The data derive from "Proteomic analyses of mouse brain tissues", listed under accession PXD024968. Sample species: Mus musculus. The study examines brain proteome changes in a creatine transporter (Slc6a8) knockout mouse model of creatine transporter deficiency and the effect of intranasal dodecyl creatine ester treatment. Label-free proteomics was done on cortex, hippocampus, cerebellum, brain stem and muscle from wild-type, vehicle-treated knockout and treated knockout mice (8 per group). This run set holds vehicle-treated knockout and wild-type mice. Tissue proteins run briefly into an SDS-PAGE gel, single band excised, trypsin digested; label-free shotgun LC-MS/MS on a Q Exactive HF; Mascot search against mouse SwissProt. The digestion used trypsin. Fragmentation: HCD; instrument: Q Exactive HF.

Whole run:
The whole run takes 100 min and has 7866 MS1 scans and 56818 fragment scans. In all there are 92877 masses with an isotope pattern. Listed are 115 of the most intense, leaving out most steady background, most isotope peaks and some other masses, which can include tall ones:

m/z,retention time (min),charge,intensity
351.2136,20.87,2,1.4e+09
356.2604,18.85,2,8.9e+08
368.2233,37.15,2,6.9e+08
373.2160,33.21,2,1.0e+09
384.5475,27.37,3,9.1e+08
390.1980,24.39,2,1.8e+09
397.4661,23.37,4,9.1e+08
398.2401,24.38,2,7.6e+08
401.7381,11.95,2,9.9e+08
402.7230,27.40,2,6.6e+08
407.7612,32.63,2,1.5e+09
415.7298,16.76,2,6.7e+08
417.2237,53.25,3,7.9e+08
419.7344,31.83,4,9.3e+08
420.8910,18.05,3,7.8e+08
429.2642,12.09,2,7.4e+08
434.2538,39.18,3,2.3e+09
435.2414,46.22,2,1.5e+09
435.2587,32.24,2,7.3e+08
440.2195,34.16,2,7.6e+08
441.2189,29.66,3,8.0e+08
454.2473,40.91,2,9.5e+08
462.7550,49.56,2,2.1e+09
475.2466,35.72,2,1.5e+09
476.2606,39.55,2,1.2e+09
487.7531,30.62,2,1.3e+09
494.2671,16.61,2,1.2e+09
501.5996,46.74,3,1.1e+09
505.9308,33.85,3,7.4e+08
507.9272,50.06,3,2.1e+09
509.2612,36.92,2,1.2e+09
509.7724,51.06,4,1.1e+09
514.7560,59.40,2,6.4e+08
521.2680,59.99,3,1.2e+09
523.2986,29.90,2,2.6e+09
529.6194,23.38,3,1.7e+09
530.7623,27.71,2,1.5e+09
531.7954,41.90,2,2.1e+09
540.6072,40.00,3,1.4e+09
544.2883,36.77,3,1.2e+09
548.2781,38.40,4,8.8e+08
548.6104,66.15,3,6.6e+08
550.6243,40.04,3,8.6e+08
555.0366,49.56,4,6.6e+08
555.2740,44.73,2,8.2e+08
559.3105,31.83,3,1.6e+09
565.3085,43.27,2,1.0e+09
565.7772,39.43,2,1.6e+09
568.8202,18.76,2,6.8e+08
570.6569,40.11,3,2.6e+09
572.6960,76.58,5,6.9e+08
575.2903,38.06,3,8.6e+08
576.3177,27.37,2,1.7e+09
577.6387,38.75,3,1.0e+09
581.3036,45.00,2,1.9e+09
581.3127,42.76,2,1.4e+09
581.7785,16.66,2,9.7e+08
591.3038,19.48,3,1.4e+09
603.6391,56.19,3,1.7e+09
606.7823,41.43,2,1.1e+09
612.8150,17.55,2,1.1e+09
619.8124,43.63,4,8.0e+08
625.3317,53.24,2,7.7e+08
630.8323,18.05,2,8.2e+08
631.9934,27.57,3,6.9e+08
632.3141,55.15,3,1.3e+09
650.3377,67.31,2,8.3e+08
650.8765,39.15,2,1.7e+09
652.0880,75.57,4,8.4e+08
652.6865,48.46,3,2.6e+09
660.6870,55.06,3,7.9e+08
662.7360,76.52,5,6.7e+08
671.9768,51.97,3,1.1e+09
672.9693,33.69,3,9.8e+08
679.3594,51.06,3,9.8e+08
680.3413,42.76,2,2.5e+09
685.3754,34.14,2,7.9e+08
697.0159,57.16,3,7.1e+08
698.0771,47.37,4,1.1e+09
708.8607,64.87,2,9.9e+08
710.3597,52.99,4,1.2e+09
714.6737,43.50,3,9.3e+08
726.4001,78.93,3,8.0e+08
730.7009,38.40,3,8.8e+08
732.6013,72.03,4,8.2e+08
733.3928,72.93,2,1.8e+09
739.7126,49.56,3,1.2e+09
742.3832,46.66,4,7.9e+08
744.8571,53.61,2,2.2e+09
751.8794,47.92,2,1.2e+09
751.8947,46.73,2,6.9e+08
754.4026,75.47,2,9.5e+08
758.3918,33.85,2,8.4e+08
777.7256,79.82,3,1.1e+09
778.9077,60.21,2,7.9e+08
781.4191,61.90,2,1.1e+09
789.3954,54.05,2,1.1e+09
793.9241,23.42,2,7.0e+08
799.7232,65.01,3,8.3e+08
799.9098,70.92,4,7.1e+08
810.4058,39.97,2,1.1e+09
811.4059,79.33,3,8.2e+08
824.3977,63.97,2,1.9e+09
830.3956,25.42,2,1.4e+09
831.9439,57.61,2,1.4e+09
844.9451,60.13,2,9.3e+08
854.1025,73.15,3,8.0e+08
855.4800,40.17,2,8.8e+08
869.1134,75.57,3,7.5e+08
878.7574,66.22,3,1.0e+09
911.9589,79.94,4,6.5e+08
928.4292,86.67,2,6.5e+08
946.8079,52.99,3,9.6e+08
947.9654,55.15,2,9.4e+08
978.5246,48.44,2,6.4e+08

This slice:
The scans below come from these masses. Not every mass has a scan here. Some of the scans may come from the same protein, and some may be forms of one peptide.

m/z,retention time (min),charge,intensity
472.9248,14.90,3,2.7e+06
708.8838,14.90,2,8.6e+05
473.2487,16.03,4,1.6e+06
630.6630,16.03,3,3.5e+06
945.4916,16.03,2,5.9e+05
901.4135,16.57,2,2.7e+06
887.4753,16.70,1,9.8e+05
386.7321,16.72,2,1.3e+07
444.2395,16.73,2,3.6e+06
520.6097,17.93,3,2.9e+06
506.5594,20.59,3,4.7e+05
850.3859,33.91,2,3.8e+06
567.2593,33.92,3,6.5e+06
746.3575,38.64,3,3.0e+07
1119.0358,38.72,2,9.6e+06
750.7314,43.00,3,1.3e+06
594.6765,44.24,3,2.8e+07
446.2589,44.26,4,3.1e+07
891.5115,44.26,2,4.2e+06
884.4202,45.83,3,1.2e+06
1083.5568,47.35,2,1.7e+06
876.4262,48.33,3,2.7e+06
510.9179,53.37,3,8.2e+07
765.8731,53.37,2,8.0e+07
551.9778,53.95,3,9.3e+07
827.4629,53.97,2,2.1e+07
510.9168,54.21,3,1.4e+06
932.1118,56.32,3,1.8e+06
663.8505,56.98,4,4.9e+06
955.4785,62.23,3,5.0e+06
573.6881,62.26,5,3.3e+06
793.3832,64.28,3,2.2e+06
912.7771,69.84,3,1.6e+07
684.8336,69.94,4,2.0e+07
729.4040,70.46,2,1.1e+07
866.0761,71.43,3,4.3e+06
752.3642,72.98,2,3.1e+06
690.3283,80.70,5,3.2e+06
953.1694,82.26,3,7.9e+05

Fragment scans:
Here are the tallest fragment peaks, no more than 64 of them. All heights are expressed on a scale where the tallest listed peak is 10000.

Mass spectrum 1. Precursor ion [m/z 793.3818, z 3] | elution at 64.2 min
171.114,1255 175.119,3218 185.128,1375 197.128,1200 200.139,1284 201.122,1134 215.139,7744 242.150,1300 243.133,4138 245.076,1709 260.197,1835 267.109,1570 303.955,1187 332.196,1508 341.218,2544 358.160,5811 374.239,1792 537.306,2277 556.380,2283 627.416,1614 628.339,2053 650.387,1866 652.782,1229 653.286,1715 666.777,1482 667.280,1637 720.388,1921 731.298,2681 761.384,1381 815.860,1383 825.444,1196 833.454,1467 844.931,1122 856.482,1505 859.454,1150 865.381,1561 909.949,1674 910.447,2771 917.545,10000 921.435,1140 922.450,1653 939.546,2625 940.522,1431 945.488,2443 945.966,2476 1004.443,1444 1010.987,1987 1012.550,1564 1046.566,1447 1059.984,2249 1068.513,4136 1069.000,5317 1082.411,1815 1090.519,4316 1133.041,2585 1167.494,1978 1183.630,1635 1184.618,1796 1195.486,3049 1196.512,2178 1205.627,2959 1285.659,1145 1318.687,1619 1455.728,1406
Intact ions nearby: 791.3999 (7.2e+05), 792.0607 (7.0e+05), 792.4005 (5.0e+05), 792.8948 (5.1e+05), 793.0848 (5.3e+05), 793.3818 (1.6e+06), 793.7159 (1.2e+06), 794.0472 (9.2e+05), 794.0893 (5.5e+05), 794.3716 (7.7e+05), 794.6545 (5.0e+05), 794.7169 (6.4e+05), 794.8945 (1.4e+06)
Rank 1: unknown

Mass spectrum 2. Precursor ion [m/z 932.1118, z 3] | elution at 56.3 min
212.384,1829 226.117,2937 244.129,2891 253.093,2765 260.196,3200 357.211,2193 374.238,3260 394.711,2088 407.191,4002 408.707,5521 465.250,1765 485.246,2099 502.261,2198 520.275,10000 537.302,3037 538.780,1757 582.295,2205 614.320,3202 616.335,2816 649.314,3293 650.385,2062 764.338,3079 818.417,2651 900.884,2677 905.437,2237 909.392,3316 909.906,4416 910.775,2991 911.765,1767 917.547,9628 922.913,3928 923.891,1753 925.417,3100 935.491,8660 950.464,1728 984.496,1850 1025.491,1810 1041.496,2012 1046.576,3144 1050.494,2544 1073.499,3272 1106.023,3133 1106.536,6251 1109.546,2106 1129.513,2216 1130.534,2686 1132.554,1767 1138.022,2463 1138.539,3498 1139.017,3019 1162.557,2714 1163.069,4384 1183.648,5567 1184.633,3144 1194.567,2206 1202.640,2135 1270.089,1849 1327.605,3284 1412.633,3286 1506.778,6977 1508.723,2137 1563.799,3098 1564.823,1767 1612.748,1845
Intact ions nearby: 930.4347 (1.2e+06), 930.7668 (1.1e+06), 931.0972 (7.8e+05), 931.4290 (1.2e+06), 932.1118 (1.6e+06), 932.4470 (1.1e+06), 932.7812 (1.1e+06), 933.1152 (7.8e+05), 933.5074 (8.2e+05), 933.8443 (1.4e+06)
Rank 1: YDKIEDMAM(+15.99)M(+15.99)THLHEPAVLYNLK
P(correct): 0.60
Close rivals: YDKIEDM(+15.99)AM(+15.99)MTHLHEPAVLYNLK - 0.20; YDKIEDM(+15.99)AMM(+15.99)THLHEPAVLYNLK - 0.20
Localization is not certain.
Protein: Myosin-4 (Myh4, Q5SX39) (or a close relative)
Fragment assignments (top candidate):
520.275,b4
917.547,y8
1183.648,y10
407.191,b3
649.314,b5
1073.499,y18^2
374.238,y3
260.196,y2
1046.576,y9
1106.023,y19-CH4SO^2
764.338,b6
537.302,y4
910.775,p-CH4SO^3
1138.022,y19^2
1129.513,b19^2
1194.567,y20^2
502.261,b4-H2O
357.211,y3-NH3
650.385,y5
950.464,y16^2

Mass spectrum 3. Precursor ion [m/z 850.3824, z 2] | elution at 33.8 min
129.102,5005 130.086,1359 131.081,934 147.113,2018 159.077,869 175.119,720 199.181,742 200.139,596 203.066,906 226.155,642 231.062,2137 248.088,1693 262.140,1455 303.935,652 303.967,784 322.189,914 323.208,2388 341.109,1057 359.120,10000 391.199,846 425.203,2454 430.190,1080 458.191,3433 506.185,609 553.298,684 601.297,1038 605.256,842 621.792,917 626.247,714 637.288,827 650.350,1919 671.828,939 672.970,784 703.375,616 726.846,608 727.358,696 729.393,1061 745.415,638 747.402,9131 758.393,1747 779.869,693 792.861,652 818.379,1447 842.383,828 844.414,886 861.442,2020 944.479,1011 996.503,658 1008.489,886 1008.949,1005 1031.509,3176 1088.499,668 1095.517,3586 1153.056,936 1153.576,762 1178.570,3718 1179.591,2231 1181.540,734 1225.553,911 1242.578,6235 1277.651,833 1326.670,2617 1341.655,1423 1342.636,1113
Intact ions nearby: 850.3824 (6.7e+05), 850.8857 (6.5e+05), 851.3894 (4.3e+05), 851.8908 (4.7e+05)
Rank 1: DDQVFSM(+15.99)NPPKYDK
P(correct): 0.99
Protein: Myosin-4 (Myh4, Q5SX39)
Fragment assignments:
359.120,b3
747.402,y6
1242.578,y10
129.102,y1-H2O
1095.517,y9
458.191,b4
1031.509,y9-CH4SO
425.203,y3
323.208,int(PPK)
231.062,b2
861.442,y7
147.113,y1
650.350,y5
262.140,y2
1341.655,y11
130.086,y1-NH3
430.190,a4
729.393,y6-H2O
341.109,b3-H2O
601.297,int(PPKYD)
944.479,y8-CH4SO
621.792,y10^2
1225.553,y10-NH3
203.066,a2
1008.489,y8
844.414,y7-NH3
605.256,b5
1277.651,y11-CH4SO
553.298,y4
792.861,y13^2
226.155,int(PK)
726.846,y12-NH3^2

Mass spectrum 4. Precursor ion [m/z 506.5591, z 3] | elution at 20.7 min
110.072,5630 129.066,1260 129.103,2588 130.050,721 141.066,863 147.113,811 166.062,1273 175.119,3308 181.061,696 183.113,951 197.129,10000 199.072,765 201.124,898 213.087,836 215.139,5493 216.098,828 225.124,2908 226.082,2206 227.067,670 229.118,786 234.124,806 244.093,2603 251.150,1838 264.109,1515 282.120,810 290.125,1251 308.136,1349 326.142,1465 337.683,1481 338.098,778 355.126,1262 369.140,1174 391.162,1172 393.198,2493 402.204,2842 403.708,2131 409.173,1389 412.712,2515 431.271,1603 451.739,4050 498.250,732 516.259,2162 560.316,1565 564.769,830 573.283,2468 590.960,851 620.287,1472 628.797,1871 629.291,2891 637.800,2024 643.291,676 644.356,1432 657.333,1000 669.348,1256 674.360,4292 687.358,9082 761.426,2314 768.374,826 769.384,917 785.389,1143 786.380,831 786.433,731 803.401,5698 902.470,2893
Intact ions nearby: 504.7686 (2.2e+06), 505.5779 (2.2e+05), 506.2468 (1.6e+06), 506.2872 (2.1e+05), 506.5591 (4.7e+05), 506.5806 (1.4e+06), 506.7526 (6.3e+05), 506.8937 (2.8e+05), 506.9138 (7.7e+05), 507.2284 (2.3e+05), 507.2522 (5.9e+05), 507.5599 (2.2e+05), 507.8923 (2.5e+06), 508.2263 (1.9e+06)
Rank 1: EEQAEPDGTEVADK
P(correct): 0.60
Protein: Myosin-4 (Myh4, Q5SX39) (or a close relative), if the peptide is right
Fragment assignments:
129.103,y1-H2O
369.140,b3-H2O
147.113,y1
Likely also present: ELENEVENEQKR/3 at m/z 506.25, with y1 175.119, y3 431.271, y4 560.316, y5 674.360, y6 803.401, y7 902.470

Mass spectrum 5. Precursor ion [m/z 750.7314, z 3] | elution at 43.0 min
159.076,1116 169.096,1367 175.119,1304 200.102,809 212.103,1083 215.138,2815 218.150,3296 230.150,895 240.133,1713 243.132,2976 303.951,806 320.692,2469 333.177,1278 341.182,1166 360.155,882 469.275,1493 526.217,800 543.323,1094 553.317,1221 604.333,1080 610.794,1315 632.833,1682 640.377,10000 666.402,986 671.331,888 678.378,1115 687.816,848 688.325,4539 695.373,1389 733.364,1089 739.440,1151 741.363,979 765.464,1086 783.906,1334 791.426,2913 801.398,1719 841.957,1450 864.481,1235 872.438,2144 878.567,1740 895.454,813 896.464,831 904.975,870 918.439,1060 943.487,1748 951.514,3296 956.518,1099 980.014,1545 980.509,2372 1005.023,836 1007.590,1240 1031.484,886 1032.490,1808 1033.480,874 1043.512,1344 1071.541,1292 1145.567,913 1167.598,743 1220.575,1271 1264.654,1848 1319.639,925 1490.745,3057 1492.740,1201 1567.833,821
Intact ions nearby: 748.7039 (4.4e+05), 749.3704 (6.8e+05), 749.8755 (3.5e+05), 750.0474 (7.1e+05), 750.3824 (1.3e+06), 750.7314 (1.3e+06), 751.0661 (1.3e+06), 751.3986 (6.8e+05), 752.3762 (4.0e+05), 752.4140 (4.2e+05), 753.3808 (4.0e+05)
Rank 1: IEAQNKPFDAK(+57.02)SSVFVVDAK
P(correct): 0.40
Protein: Myosin-4 (Myh4, Q5SX39) (or a close relative), if the peptide is right
Fragment assignments:
218.150,y2
951.514,y9
243.132,b2
215.138,a2
1043.512,b9
783.906,y14^2
333.177,y3
864.481,y8
678.378,y6
604.333,y11^2
360.155,int(PFD)
904.975,y16^2
896.464,y16-NH3^2

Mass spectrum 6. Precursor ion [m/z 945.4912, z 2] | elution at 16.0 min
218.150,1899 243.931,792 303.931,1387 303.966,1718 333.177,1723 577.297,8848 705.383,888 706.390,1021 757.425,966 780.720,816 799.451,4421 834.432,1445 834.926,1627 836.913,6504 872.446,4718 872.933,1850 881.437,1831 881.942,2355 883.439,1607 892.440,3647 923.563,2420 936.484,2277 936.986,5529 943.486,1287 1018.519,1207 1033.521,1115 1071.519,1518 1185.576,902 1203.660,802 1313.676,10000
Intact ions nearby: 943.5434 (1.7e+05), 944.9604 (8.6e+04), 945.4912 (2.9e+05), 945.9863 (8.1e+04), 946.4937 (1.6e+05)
Rank 1: SEKERIEAQNKPFDAK
P(correct): 0.90
Protein: Myosin-4 (Myh4, Q5SX39) (or a close relative)
Fragment assignments:
1313.676,b11
577.297,y5
836.913,b14^2
936.986,p-NH3^2
872.446,b7
936.484,p-H2O^2
218.150,y2
333.177,y3
943.486,b8
1018.519,y9
1185.576,b10
705.383,y6

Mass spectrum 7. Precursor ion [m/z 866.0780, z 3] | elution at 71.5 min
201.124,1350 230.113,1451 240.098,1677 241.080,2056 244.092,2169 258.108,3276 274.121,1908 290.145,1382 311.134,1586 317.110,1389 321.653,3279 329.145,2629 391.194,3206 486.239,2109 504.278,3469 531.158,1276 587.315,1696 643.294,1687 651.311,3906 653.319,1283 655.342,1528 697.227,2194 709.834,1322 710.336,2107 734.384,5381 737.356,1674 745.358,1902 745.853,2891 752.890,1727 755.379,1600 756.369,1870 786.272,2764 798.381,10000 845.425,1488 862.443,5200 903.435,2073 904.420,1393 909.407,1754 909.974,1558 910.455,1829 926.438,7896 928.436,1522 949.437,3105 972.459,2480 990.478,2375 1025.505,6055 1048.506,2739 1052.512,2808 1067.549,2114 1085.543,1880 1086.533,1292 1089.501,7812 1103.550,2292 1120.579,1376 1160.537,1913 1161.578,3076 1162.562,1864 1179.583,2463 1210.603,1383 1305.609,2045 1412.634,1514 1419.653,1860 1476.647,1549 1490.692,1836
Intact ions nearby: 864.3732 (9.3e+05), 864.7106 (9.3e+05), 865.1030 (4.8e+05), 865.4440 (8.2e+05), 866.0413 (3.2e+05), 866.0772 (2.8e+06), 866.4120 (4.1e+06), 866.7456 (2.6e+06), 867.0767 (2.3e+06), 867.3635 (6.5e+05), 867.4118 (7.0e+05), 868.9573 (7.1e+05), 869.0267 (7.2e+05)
Rank 1: QEAPPHIFSISDNAYQFM(+15.99)LTDR
P(correct): 0.99
Protein: Myosin-4 (Myh4, Q5SX39) (or a close relative)
Fragment assignments:
798.381,y6
926.438,y7
1089.501,y8
1025.505,y8-CH4SO
734.384,y6-CH4SO
862.443,y7-CH4SO
651.311,y5
504.278,y4
321.653,b6-H2O^2
258.108,b2
391.194,y3
745.853,b14-NH3^2
329.145,b3
1103.550,b10-NH3
710.336,b13-NH3^2
903.435,b8-NH3
241.080,b2-NH3
1305.609,b12-NH3
1160.537,y9
745.358,b14-H2O^2
756.369,b7-NH3
1419.653,b13-NH3
1490.692,b14-NH3
909.407,y7-NH3
587.315,y5-CH4SO
240.098,b2-H2O
755.379,b7-H2O
311.134,b3-H2O
1476.647,y12
1412.634,y12-CH4SO
230.113,a2
317.110,int(SDN)
290.145,y2
1120.579,b10
201.124,int(SI)
709.834,b13-H2O^2

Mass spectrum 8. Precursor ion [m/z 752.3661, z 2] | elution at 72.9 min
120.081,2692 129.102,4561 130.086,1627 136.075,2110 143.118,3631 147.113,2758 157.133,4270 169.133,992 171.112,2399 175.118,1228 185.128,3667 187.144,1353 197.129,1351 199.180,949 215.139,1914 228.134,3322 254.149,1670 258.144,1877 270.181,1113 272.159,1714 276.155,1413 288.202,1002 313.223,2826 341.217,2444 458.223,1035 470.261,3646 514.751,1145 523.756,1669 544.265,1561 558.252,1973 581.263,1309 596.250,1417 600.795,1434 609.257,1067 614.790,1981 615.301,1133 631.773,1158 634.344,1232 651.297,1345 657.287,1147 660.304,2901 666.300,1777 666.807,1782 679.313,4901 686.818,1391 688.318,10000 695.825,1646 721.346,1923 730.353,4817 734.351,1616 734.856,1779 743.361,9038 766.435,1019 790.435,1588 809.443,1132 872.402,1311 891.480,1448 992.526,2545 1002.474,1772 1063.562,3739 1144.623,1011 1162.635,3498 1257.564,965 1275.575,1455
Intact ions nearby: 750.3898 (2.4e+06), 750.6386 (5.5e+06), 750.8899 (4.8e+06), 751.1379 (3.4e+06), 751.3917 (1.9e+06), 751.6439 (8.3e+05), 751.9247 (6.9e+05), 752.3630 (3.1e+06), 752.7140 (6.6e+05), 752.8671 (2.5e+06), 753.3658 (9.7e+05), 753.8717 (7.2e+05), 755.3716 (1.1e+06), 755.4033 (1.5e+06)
Rank 1: no confident match

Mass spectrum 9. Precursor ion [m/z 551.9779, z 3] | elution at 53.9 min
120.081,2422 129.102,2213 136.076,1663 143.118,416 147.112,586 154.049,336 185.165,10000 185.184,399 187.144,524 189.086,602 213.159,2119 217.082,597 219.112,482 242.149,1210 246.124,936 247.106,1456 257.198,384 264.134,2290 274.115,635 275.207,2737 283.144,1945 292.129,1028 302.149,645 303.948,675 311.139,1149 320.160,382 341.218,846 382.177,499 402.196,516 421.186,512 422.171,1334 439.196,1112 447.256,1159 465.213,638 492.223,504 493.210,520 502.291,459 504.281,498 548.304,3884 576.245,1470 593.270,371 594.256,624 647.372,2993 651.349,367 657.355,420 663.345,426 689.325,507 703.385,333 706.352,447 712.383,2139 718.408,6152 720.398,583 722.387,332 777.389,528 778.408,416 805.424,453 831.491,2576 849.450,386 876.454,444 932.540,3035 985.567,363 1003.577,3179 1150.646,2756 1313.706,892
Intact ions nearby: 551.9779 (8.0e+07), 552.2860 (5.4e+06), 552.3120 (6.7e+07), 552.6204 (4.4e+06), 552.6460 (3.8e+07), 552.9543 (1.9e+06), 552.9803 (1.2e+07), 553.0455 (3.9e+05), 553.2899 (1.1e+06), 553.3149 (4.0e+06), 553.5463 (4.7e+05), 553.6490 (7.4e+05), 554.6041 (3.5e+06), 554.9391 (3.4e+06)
Rank 1: VIQYFATIAVTGDKK
P(correct): 0.99
Protein: Myosin-4 (Myh4, Q5SX39) (or a close relative)
Fragment assignments:
185.165,a2
718.408,y7
548.304,y5
1003.577,y10
932.540,y9
647.372,y6
1150.646,y11
275.207,y2
831.491,y8
120.081,immonium F
264.134,int(QY-CO)
129.102,y1-H2O
712.383,y13-H2O^2
213.159,b2
283.144,int(YF-CO)
136.076,immonium Y
242.149,int(IQ)
447.256,y4
311.139,int(YF)
439.196,int(QYF)
292.129,int(QY)
1313.706,y12
341.218,b3
302.149,int(FAT-H2O)
147.112,y1
402.196,int(TGDK)
382.177,int(YFA)
504.281,b4
219.112,int(FA)
502.291,y10^2
805.424,b7-H2O
657.355,y12^2
257.198,y2-H2O
320.160,int(FAT)
651.349,b5
985.567,y10-H2O
722.387,b6

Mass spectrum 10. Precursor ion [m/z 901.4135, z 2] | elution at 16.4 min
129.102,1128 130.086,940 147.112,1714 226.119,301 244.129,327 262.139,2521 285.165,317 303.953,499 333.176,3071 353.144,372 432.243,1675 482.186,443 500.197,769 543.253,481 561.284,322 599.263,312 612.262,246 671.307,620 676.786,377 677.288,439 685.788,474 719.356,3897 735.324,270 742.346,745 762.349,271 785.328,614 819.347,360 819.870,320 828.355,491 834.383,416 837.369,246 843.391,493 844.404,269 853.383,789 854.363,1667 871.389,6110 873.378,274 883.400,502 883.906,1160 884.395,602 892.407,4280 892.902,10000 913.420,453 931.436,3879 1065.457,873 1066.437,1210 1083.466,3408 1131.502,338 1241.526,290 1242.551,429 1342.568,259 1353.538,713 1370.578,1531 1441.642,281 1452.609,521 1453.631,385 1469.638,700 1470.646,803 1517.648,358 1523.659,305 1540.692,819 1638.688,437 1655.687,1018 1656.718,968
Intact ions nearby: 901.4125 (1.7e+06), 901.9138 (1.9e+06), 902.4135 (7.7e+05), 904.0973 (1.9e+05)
Rank 1: QREEQAEPDGTEVADK
P(correct): 0.99
Protein: Myosin-4 (Myh4, Q5SX39) (or a close relative)
Fragment assignments:
892.902,p-NH3^2
871.389,b7
892.407,p-H2O^2
719.356,y7
931.436,y9
1083.466,b9
333.176,y3
262.139,y2
147.112,y1
432.243,y4
854.363,b7-NH3
1370.578,b12
1066.437,b9-NH3
129.102,y1-H2O
1655.687,b15
1656.718,y15-NH3
130.086,y1-NH3
1065.457,b9-H2O
1540.692,b14
1470.646,b13 13C
853.383,b7-H2O
500.197,int(PDGTE)
742.346,b6
1353.538,b12-NH3
1469.638,b13
671.307,b5
1452.609,b13-NH3
843.391,a7
828.355,b15^2
543.253,b4
685.788,b12^2
913.420,y9-H2O
677.288,b12-NH3^2
1638.688,b15-NH3
1242.551,y12-NH3
834.383,y8
676.786,b12-H2O^2
819.347,b15-H2O^2
1517.648,y14
1131.502,y11
244.129,y2-H2O
561.284,y5
285.165,b2
599.263,int(PDGTEV)
1523.659,b14-NH3
1241.526,b11
1441.642,a13
735.324,b13^2
612.262,b11-H2O^2
837.369,y15^2

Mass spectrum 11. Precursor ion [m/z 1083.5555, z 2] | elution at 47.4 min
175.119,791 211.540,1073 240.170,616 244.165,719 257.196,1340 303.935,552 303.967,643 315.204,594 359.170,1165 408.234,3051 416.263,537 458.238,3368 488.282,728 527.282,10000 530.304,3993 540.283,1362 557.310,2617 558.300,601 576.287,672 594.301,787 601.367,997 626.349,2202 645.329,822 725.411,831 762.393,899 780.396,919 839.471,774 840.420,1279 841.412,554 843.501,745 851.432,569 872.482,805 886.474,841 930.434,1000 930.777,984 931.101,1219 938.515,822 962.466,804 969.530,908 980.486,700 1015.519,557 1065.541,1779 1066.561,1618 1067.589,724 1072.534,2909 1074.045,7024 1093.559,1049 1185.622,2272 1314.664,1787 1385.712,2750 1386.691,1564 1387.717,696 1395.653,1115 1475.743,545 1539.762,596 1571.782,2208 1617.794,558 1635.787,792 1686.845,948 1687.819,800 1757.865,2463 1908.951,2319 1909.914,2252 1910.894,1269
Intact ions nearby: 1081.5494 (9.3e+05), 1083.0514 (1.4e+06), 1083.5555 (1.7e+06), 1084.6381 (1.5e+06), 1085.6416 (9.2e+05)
Rank 1: KKHADTVAELGEQIDNLQR picked at isotope +1
P(correct): 0.55
Protein: a variant or close relative of Myosin-4 (Myh4, Q5SX39), if the peptide is right
Fragment assignments:
530.304,y4
1072.534,y9
1385.712,y12
1908.951,y17
1185.622,y10
1314.664,y11
257.196,b2
886.474,y7
645.329,y5
175.119,y1
240.170,b2-NH3
1015.519,y8
416.263,y3

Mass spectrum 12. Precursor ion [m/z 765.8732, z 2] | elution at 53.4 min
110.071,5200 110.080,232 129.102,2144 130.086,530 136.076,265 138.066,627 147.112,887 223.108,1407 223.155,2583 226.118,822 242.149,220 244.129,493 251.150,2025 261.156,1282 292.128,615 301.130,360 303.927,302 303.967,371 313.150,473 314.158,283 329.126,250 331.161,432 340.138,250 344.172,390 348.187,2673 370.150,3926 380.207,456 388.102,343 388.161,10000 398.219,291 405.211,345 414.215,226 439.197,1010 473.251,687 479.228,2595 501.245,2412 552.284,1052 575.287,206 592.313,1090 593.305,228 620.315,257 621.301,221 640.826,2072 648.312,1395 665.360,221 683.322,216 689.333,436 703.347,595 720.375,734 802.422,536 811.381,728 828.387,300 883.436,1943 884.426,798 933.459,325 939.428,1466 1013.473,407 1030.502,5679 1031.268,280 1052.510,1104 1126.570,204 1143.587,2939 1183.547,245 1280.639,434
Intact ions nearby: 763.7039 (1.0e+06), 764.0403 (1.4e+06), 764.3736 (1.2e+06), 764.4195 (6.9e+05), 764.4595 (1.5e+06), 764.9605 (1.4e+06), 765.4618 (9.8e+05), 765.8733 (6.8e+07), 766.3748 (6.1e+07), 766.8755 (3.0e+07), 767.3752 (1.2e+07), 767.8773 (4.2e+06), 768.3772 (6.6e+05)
Rank 1: SYHIFYQIMSNK
P(correct): 0.99
Protein: Myosin-4 (Myh4, Q5SX39) (or a close relative)
Fragment assignments:
388.161,b3
1030.502,y8
110.071,immonium H
370.150,b3-H2O
1143.587,y9
348.187,y3
479.228,y4
223.155,int(HI-CO)
501.245,b4
129.102,y1-H2O
640.826,y10^2
251.150,int(HI)
883.436,y7
939.428,b7
223.108,a2
648.312,b5
261.156,y2
1052.510,b8
592.313,y5
552.284,int(IFYQ)
439.197,int(FYQ)
147.112,y1
720.375,y6
811.381,b6
473.251,a4
292.128,int(YQ)
703.347,y6-NH3
130.086,y1-NH3
244.129,y2-NH3
1280.639,y10
331.161,y3-NH3
1013.473,y8-NH3
301.130,int(YH)
405.211,int(YQI)
398.219,int(HIF)
136.076,immonium Y
620.315,a5
1183.547,b9
414.215,int(YHI)
242.149,int(QI)
575.287,y5-NH3
1126.570,y9-NH3

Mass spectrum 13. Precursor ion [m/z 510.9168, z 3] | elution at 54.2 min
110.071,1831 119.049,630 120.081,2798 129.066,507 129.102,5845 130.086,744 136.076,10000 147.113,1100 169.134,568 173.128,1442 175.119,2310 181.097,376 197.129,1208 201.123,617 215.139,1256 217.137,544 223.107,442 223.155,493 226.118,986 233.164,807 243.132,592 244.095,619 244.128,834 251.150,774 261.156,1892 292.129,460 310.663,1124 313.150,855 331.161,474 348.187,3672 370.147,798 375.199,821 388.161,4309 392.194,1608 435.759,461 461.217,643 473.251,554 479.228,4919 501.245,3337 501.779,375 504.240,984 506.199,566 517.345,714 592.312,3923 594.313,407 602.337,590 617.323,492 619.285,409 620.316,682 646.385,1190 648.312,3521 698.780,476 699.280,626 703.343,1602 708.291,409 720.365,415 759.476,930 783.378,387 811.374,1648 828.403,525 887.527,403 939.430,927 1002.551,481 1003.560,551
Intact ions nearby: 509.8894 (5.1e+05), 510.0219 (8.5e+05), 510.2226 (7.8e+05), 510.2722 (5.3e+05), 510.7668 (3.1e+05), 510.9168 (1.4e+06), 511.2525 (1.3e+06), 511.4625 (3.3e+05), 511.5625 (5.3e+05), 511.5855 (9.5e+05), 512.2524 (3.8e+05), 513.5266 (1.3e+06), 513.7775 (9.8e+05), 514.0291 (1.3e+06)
Same neutral mass as scan 12, at another charge. Shared peaks include that scan's b6, b7, y1, y2, y3, y4, y5 and y6.
Rank 1: SYHIFYQIMSNK
P(correct): 0.99
Protein: Myosin-4 (Myh4, Q5SX39) (or a close relative)
Fragment assignments:
136.076,immonium Y
129.102,y1-H2O
479.228,y4
388.161,b3
592.312,y5
348.187,y3
648.312,b5
501.245,b4
120.081,immonium F
261.156,y2
110.071,immonium H
811.374,b6
703.343,y6-NH3
147.113,y1
939.430,b7
244.128,y2-NH3
370.147,b3-H2O
251.150,int(HI)
130.086,y1-NH3
620.316,a5
461.217,y4-H2O
473.251,a4
223.155,int(HI-CO)
331.161,y3-NH3
292.129,int(YQ)
223.107,a2
720.365,y6
783.378,a6

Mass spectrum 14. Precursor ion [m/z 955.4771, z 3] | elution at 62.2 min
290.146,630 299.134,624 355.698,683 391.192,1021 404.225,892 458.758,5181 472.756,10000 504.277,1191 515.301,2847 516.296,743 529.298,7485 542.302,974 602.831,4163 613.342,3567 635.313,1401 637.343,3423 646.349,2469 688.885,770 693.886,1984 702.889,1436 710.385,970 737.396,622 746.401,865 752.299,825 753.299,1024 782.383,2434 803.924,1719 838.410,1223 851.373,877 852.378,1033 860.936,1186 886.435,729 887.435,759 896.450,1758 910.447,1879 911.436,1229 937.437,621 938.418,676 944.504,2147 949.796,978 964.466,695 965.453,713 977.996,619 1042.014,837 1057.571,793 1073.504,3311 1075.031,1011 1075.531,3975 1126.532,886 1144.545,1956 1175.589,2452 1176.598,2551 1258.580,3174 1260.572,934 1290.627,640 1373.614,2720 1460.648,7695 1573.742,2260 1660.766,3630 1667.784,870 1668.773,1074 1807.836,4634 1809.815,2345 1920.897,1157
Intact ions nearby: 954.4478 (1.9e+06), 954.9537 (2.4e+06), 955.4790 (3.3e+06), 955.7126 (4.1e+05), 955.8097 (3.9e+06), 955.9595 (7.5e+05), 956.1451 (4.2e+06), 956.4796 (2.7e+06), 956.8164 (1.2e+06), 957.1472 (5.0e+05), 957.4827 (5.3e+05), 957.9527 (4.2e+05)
Relative to scan 7, the neutral mass is about 268.20 Da heavier. The peaks in common include that scan's y2, y3 and y4.
Rank 1: KRQEAPPHIFSISDNAYQFMLTDR
P(correct): 0.99
Protein: Myosin-4 (Myh4, Q5SX39) (or a close relative)
Fragment assignments:
472.756,b8^2
1460.648,y12
529.298,b9^2
1807.836,y15
602.831,b10^2
1660.766,y14
613.342,b5
637.343,b11-H2O^2
1073.504,y8
1258.580,y10
1373.614,y11
646.349,b11^2
782.383,y6
1573.742,y13
944.504,b8
693.886,b12-H2O^2
1144.545,y9
910.447,y7
896.450,b16^2
803.924,b14^2
702.889,b12^2
635.313,y5
504.277,y4
860.936,b15^2
1920.897,y16
391.192,y3
949.796,p-NH3^3
542.302,b4
710.385,b6
404.225,b7^2
1126.532,y19^2
746.401,b13^2
1042.014,b18^2
1057.571,b9
355.698,b6^2
1290.627,y22^2
290.146,y2
737.396,b13-H2O^2
977.996,b17^2

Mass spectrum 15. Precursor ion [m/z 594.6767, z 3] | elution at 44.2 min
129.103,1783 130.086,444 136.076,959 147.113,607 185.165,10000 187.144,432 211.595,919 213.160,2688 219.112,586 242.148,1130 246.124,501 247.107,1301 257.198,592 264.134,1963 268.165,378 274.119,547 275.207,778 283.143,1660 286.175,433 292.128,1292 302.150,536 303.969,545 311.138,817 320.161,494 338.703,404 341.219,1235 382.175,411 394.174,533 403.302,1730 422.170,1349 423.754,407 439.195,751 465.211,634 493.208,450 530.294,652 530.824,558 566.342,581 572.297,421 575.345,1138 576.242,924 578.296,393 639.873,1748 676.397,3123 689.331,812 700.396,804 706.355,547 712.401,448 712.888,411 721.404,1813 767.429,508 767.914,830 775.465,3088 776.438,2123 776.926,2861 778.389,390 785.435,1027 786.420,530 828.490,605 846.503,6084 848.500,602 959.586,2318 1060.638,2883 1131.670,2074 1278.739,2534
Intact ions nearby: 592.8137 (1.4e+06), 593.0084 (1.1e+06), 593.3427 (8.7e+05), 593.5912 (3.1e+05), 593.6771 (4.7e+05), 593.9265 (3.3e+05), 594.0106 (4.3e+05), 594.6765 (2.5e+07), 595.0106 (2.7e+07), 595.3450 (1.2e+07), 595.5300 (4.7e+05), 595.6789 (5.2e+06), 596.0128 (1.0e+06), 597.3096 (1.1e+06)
Relative to scan 9, the neutral mass is about 128.10 Da heavier. Shared peaks include scan 9's b2, b3, y1 and y2. Moved by the same mass: that scan's y4 to 575.345 (y5 here), y5 to 676.397 (y6 here), y6 to 775.465 (y7 here), y7 to 846.503 (y8 here), y8 to 959.586 (y9 here).
Rank 1: VIQYFATIAVTGDKKK
P(correct): 0.99
Protein: Myosin-4 (Myh4, Q5SX39) (or a close relative)
Fragment assignments:
185.165,a2
846.503,y8
676.397,y6
775.465,y7
1060.638,y10
776.926,y14-NH3^2
213.160,b2
1278.739,y12
959.586,y9
1131.670,y11
264.134,int(QY-CO)
721.404,y13^2
129.103,y1-H2O
639.873,y12^2
403.302,y3
283.143,int(YF-CO)
292.128,int(QY)
341.219,b3
575.345,y5
242.148,int(IQ)
785.435,y14^2
136.076,immonium Y
311.138,int(YF)
275.207,y2
439.195,int(QYF)
147.113,y1
828.490,y8-H2O
257.198,y2-H2O
219.112,int(FA)
566.342,y11^2
530.824,y10^2
302.150,int(FAT-H2O)
320.161,int(FAT)
712.401,y13-H2O^2
130.086,y1-NH3
286.175,int(ATI)
382.175,int(YFA)
712.888,y13-NH3^2
423.754,y8^2
338.703,y6^2
268.165,int(ATI-H2O)

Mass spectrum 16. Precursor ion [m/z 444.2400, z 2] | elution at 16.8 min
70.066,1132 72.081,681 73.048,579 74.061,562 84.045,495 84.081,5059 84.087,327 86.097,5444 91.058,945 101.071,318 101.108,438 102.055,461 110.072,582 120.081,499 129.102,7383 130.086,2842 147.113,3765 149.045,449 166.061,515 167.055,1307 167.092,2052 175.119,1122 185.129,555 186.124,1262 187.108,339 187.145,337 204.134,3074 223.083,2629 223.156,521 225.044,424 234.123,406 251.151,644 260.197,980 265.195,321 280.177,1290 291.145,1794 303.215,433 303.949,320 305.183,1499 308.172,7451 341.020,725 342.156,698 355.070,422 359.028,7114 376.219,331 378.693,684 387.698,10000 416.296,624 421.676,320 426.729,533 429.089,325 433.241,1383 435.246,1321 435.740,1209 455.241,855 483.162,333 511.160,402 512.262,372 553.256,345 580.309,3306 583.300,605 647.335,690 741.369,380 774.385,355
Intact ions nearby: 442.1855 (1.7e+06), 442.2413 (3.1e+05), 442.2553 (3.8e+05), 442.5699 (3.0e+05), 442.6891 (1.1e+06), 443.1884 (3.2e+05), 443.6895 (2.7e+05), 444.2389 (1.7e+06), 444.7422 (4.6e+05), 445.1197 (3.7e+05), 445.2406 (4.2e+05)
Rank 1: IH(+57.02)FGATGK
P(correct): 0.90
Protein: Myosin-4 (Myh4, Q5SX39) (or a close relative)
Fragment assignments:
387.698,y7^2
308.172,b2
129.102,y1-H2O
86.097,immonium L/I
84.081,immonium K-NH3
147.113,y1
580.309,y6
204.134,y2
130.086,y1-NH3
305.183,y3
433.241,y5
280.177,a2
186.124,y2-H2O
455.241,b3
342.156,int(H(+57.02)F)
378.693,y7-H2O^2
583.300,b5
110.072,immonium H
74.061,immonium T
120.081,immonium F
101.108,immonium K
741.369,b7
512.262,b4
774.385,y7
187.108,y2-NH3
376.219,y4

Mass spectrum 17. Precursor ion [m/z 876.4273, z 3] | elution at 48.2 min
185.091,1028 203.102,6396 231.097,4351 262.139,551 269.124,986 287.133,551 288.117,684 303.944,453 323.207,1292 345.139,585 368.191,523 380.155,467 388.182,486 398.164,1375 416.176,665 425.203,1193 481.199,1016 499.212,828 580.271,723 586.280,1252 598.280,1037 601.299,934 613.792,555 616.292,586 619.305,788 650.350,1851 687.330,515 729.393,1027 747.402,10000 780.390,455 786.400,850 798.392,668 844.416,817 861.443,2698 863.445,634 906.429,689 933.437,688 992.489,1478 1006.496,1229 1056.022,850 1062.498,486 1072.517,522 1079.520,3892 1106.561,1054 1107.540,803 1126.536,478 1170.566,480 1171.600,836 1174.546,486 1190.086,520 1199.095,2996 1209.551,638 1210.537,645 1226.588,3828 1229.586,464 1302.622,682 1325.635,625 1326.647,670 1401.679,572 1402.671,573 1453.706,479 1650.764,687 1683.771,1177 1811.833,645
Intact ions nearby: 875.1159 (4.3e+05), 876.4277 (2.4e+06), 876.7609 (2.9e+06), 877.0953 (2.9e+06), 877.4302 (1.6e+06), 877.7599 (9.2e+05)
Compared with scan 3, this peptide measures about 927.51 Da heavier. The peaks in common include that scan's y2, y3, y5, y6 and y7.
Rank 1: TEGGATVTVKDDQVFSMNPPKYDK
P(correct): 0.99
Protein: Myosin-4 (Myh4, Q5SX39)
Fragment assignments:
747.402,y6
203.102,a2
231.097,b2
1079.520,y9
1226.588,y10
1199.095,y22^2
861.443,y7
650.350,y5
992.489,y8
398.164,b5-H2O
323.207,int(PPK)
1006.496,y17^2
425.203,y3
1683.771,y14
1106.561,y19^2
598.280,b7-H2O
729.393,y6-H2O
601.299,int(PPKYD)
1056.022,y18^2
499.212,b6-H2O
844.416,y7-NH3
906.429,y15^2
288.117,b3
1302.622,b13
1326.647,y11 13C
798.392,b9-H2O
416.176,b5
1811.833,y15
1209.551,y10-NH3
1325.635,y11
616.292,b7
345.139,b4
1402.671,b14 13C
1401.679,b14
613.792,y10^2
287.133,int(GGAT)
262.139,y2
1190.086,y22-H2O^2
1174.546,b12
388.182,a5
1062.498,y9-NH3
1170.566,y21^2
1453.706,y12

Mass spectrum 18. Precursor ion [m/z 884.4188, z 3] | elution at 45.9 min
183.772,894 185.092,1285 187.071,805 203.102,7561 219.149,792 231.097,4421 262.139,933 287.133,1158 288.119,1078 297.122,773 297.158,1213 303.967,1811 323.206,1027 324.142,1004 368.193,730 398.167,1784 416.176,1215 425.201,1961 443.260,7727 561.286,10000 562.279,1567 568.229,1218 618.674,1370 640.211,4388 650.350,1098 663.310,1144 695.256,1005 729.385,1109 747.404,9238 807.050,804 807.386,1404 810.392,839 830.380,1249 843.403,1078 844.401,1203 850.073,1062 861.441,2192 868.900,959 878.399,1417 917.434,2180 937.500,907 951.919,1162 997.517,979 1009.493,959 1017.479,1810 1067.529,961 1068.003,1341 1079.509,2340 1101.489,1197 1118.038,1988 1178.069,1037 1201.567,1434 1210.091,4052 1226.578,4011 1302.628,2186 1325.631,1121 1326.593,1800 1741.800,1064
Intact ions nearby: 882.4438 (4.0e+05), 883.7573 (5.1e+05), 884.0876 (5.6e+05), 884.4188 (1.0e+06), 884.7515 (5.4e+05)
Relative to scan 17, the neutral mass is about 23.97 Da heavier. The peaks in common include that scan's y2, y3, y5, y6, y7, y9, y10 and y11. Moved by the same mass, divided by the ion's charge: scan 17's b13 to 1326.593, y18^2 to 1068.003.
Rank 1: TEGGATVTVKDDQVFSMNPPKYDK with an aluminium ion in place of three protons (+23.958 Da) (unlocalised)
P(correct): 0.90
Protein: Myosin-4 (Myh4, Q5SX39)
Fragment assignments:
747.404,y6
203.102,a2
231.097,b2
1226.578,y10
1079.509,y9
861.441,y7
425.201,y3
1326.593,b13
398.167,b5-H2O
878.399,p-H2O^3
1068.003,y18^2
830.380,b16^2
416.176,b5
287.133,int(GGAT)
1325.631,y11
729.385,y6-H2O
650.350,y5
288.119,b3
323.206,int(PPK)
262.139,y2

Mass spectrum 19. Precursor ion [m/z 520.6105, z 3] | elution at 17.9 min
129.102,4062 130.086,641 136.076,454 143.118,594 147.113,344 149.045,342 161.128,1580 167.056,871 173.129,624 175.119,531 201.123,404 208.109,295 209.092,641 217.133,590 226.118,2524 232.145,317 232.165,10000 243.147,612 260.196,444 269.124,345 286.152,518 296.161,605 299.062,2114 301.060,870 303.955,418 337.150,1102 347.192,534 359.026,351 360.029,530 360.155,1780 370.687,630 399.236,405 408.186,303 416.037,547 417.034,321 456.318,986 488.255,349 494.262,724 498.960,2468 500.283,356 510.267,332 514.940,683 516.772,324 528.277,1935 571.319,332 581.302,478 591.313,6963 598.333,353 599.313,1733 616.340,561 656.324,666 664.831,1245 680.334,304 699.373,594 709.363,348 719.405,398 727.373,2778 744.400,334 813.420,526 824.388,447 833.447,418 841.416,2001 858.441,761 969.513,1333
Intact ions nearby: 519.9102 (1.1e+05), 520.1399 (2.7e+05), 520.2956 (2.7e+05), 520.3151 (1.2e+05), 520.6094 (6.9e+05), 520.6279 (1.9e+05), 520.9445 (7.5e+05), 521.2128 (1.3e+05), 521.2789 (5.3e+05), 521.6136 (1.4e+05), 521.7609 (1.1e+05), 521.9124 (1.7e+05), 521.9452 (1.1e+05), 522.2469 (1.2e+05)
Rank 1: no peptide assigned

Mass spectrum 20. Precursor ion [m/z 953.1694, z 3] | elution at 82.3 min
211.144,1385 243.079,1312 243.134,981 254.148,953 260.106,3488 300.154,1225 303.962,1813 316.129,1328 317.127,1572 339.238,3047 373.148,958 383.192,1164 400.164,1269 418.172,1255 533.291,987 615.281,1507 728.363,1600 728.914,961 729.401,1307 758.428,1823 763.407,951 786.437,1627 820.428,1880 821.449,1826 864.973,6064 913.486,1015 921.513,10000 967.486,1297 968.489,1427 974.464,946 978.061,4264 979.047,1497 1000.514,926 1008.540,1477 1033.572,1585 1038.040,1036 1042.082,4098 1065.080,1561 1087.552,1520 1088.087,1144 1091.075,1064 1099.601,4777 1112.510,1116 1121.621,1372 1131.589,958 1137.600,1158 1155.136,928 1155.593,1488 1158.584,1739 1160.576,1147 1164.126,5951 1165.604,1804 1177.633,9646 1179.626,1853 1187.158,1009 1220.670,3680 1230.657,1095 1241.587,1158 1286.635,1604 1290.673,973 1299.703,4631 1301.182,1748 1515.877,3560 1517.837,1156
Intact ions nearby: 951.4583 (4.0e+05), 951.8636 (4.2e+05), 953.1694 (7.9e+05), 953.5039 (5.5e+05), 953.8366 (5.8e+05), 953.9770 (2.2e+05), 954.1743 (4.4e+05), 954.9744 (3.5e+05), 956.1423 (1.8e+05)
Rank 1: MQGTLEDQIIQANPLLEAFGNAKTVR
P(correct): 0.90
Protein: a variant or close relative of Myosin-4 (Myh4, Q5SX39)
Fragment assignments:
921.513,y17^2
864.973,y16^2
1164.126,y21^2
1099.601,y20^2
1299.703,y24^2
978.061,y18^2
1042.082,y19^2
1220.670,y22^2
260.106,b2
1033.572,y19-NH3^2
317.127,b3
1155.593,y21-NH3^2
211.144,int(PL)
243.079,b2-NH3
400.164,b4-H2O
418.172,b4
1112.510,b10-NH3
1091.075,y20-NH3^2
243.134,int(LE)
1290.673,y24-H2O^2
1155.136,y21-H2O^2

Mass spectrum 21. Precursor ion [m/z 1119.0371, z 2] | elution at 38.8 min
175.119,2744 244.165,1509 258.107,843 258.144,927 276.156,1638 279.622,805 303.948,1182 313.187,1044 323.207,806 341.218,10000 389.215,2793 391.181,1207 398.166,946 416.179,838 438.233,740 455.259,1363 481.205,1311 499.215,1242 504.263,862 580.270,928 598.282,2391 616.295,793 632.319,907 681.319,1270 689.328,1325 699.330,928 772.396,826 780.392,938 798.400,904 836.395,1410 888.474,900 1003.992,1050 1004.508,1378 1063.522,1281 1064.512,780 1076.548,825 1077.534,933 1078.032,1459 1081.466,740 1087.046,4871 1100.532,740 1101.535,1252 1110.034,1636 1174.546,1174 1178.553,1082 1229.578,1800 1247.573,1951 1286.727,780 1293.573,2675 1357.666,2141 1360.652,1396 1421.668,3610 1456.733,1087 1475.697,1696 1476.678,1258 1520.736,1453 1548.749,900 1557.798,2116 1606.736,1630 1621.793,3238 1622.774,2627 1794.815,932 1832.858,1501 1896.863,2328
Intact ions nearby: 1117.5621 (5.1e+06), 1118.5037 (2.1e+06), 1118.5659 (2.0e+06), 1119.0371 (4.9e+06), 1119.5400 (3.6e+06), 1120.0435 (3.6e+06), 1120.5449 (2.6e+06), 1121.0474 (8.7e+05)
Relative to scan 17, this peptide measures about 390.20 Da lighter. The peaks in common include that scan's b5, b7 and b12. Shifted by that mass, divided by the ion's charge: scan 17's y9 to 689.328 (y6 here), y10 to 836.395 (y7 here), y12 to 1063.522 (y9 here), y14 to 1293.573 (y11 here), y22^2 to 1003.992 (y19^2 here).
Rank 1: TEGGATVTVKDDQVFSM(+15.99)NPPK
P(correct): 0.99
Protein: Myosin-4 (Myh4, Q5SX39)
Fragment assignments:
341.218,y3
1087.046,p-CH4SO^2
1421.668,y12
1621.793,y14
1293.573,y11
598.282,b7-H2O
1896.863,b18
1357.666,y12-CH4SO
1557.798,y14-CH4SO
1229.578,y11-CH4SO
1110.034,p-H2O^2
244.165,y2
1832.858,b18-CH4SO
1520.736,y13
836.395,y7
455.259,y4
689.328,y6
1063.522,y9
499.215,b6-H2O
1174.546,b12
1456.733,y13-CH4SO
1178.553,y10
1003.992,y19^2
398.166,b5-H2O
699.330,b8-H2O
798.400,b9-H2O
1548.749,b15
416.179,b5
772.396,y7-CH4SO
323.207,y3-H2O
616.295,b7
438.233,y4-NH3
Likely also present: LAQESTM(+15.99)DVENDKQQLDEK/2 at m/z 1119.02, with y2 276.156, b3 313.187, y3 391.181, y4 504.263, y5 632.319, y7 888.474

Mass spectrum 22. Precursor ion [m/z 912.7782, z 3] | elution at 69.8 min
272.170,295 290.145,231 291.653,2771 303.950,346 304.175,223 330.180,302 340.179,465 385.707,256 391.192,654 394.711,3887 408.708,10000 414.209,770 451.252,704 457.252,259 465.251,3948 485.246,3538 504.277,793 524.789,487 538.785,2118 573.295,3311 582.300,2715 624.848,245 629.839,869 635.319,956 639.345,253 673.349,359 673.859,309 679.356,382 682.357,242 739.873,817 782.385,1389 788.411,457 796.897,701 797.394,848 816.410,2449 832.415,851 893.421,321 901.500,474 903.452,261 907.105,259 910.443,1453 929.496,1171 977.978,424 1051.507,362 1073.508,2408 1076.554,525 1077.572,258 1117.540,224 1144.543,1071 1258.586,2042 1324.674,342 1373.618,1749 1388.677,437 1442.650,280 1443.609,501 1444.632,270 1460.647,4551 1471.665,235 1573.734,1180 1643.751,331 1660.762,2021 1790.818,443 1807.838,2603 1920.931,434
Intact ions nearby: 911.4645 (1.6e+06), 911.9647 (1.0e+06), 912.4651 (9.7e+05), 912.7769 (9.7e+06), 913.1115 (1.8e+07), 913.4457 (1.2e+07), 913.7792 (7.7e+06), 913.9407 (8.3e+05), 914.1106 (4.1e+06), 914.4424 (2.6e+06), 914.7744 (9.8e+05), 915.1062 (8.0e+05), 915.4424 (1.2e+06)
Relative to scan 14, this peptide measures about 128.10 Da lighter. Shared peaks include scan 14's y8, y9, y10, y11, y12, y13, y14 and y15. Moved by the same mass, divided by the ion's charge: that scan's b4 to 414.209 (b3 here), b5 to 485.246 (b4 here), b6 to 582.300 (b5 here), b6^2 to 291.653 (b5^2 here), b7^2 to 340.179 (b6^2 here).
Rank 1: RQEAPPHIFSISDNAYQFMLTDR
P(correct): 0.99
Protein: Myosin-4 (Myh4, Q5SX39) (or a close relative)
Fragment assignments:
408.708,b7^2
1460.647,y12
465.251,b8^2
485.246,b4
573.295,b10-H2O^2
291.653,b5^2
582.300,b5
1807.838,y15
816.410,b7
1073.508,y8
538.785,b9^2
1258.586,y10
1660.762,y14
1373.618,y11
910.443,y7
782.385,y6
1573.734,y13
929.496,b8
1144.543,y9
635.319,y5
629.839,b11-H2O^2
832.415,b15^2
797.394,b14^2 13C
739.873,b13^2
504.277,y4
414.209,b3
796.897,b14^2
391.192,y3
1076.554,b9
1443.609,y12-NH3
901.500,a8
340.179,b6^2
788.411,a7
1790.818,y15-NH3
977.978,b17^2
679.356,b6
1051.507,b18^2
673.349,b12-H2O^2
893.421,y7-NH3
457.252,a4
907.105,p-NH3^3
682.357,b12^2
290.145,y2
1117.540,y19-H2O^2

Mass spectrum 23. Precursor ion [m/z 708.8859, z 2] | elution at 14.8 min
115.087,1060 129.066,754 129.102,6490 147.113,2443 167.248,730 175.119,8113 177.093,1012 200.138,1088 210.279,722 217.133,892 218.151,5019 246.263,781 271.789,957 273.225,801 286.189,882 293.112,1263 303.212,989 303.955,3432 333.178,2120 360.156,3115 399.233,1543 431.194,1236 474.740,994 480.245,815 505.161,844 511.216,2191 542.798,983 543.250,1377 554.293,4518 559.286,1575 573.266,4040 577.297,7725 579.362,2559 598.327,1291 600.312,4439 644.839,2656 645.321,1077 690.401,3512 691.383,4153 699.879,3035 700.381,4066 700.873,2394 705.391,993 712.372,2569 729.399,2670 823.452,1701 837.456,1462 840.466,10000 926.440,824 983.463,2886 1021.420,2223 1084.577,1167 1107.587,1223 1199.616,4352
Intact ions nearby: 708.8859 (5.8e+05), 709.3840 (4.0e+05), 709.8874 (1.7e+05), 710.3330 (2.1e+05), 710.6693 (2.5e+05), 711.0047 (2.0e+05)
Compared with scan 6, this peptide measures about 473.21 Da lighter. The peaks in common include that scan's y2, y3, y5 and y6. Shifted by that mass, divided by the ion's charge: that scan's b7 to 399.233 (b3 here), b10 to 712.372 (b6 here), b11 to 840.466 (b7 here), b14^2 to 600.312 (b10^2 here).
Rank 1: RIEAQNKPFDAK
P(correct): 0.99
Protein: Myosin-4 (Myh4, Q5SX39) (or a close relative)
Fragment assignments:
840.466,b7
577.297,y5
129.102,y1-H2O
218.151,y2
600.312,b10^2
1199.616,b10
700.381,p-H2O^2 13C
360.156,int(PFD)
699.879,p-H2O^2
712.372,b6
147.113,y1
333.178,y3
559.286,y5-H2O
399.233,b3
598.327,b5
431.194,int(PFDA)
1084.577,b9
200.138,y2-H2O
705.391,y6
542.798,b9^2
480.245,y4

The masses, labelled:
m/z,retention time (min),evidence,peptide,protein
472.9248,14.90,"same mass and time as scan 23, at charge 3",RIEAQNKPFDAK,Myh4 (or a close relative)
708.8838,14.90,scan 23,RIEAQNKPFDAK,Myh4 (or a close relative)
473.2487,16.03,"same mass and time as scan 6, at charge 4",SEKERIEAQNKPFDAK,Myh4 (or a close relative)
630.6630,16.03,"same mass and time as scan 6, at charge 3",SEKERIEAQNKPFDAK,Myh4 (or a close relative)
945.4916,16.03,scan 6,SEKERIEAQNKPFDAK,Myh4 (or a close relative)
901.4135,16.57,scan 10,QREEQAEPDGTEVADK,Myh4 (or a close relative)
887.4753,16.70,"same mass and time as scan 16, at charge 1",IH(+57.02)FGATGK,Myh4 (or a close relative)
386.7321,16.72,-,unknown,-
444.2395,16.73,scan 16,IH(+57.02)FGATGK,Myh4 (or a close relative)
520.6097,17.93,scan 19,unknown,-
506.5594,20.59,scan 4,EEQAEPDGTEVADK (uncertain),"Myh4 (or a close relative), if the peptide is right"
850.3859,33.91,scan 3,DDQVFSM(+15.99)NPPKYDK,Myh4
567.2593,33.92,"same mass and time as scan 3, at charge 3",DDQVFSM(+15.99)NPPKYDK,Myh4
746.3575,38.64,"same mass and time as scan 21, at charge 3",TEGGATVTVKDDQVFSM(+15.99)NPPK,Myh4
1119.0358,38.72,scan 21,TEGGATVTVKDDQVFSM(+15.99)NPPK,Myh4
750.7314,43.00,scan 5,IEAQNKPFDAK(+57.02)SSVFVVDAK (only a guess),"Myh4 (or a close relative), if the peptide is right"
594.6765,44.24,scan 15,VIQYFATIAVTGDKKK,Myh4 (or a close relative)
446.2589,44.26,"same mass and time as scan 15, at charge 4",VIQYFATIAVTGDKKK,Myh4 (or a close relative)
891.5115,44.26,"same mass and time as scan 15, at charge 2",VIQYFATIAVTGDKKK,Myh4 (or a close relative)
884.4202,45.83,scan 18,TEGGATVTVKDDQVFSMNPPKYDK with an aluminium ion in place of three protons (+23.958 Da) (unlocalised),Myh4
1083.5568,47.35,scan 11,KKHADTVAELGEQIDNLQR picked at isotope +1 (uncertain),"a variant or close relative of Myh4, if the peptide is right"
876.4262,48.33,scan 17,TEGGATVTVKDDQVFSMNPPKYDK,Myh4
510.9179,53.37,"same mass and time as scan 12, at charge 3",SYHIFYQIMSNK,Myh4 (or a close relative)
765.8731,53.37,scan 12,SYHIFYQIMSNK,Myh4 (or a close relative)
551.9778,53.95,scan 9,VIQYFATIAVTGDKK,Myh4 (or a close relative)
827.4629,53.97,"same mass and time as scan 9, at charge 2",VIQYFATIAVTGDKK,Myh4 (or a close relative)
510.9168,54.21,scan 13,SYHIFYQIMSNK,Myh4 (or a close relative)
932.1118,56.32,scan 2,YDKIEDMAM(+15.99)M(+15.99)THLHEPAVLYNLK (site uncertain),Myh4 (or a close relative)
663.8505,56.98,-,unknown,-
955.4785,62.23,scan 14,KRQEAPPHIFSISDNAYQFMLTDR,Myh4 (or a close relative)
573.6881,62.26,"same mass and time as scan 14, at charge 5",KRQEAPPHIFSISDNAYQFMLTDR,Myh4 (or a close relative)
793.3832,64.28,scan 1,unknown,-
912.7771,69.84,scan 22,RQEAPPHIFSISDNAYQFMLTDR,Myh4 (or a close relative)
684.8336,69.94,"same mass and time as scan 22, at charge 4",RQEAPPHIFSISDNAYQFMLTDR,Myh4 (or a close relative)
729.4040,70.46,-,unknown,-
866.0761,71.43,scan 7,QEAPPHIFSISDNAYQFM(+15.99)LTDR,Myh4 (or a close relative)
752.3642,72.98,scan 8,unknown,-
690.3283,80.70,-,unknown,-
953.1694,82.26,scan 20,MQGTLEDQIIQANPLLEAFGNAKTVR,a variant or close relative of Myh4

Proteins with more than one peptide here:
- Scans 2, 3, 6, 7, 9, 10, 12, 13, 14, 15, 16, 17, 18, 20, 21, 22 and 23: 15 peptides of Myosin-4 (Myh4, Q5SX39) or of its close relatives. Scans 4, 5 and 11 may belong here too.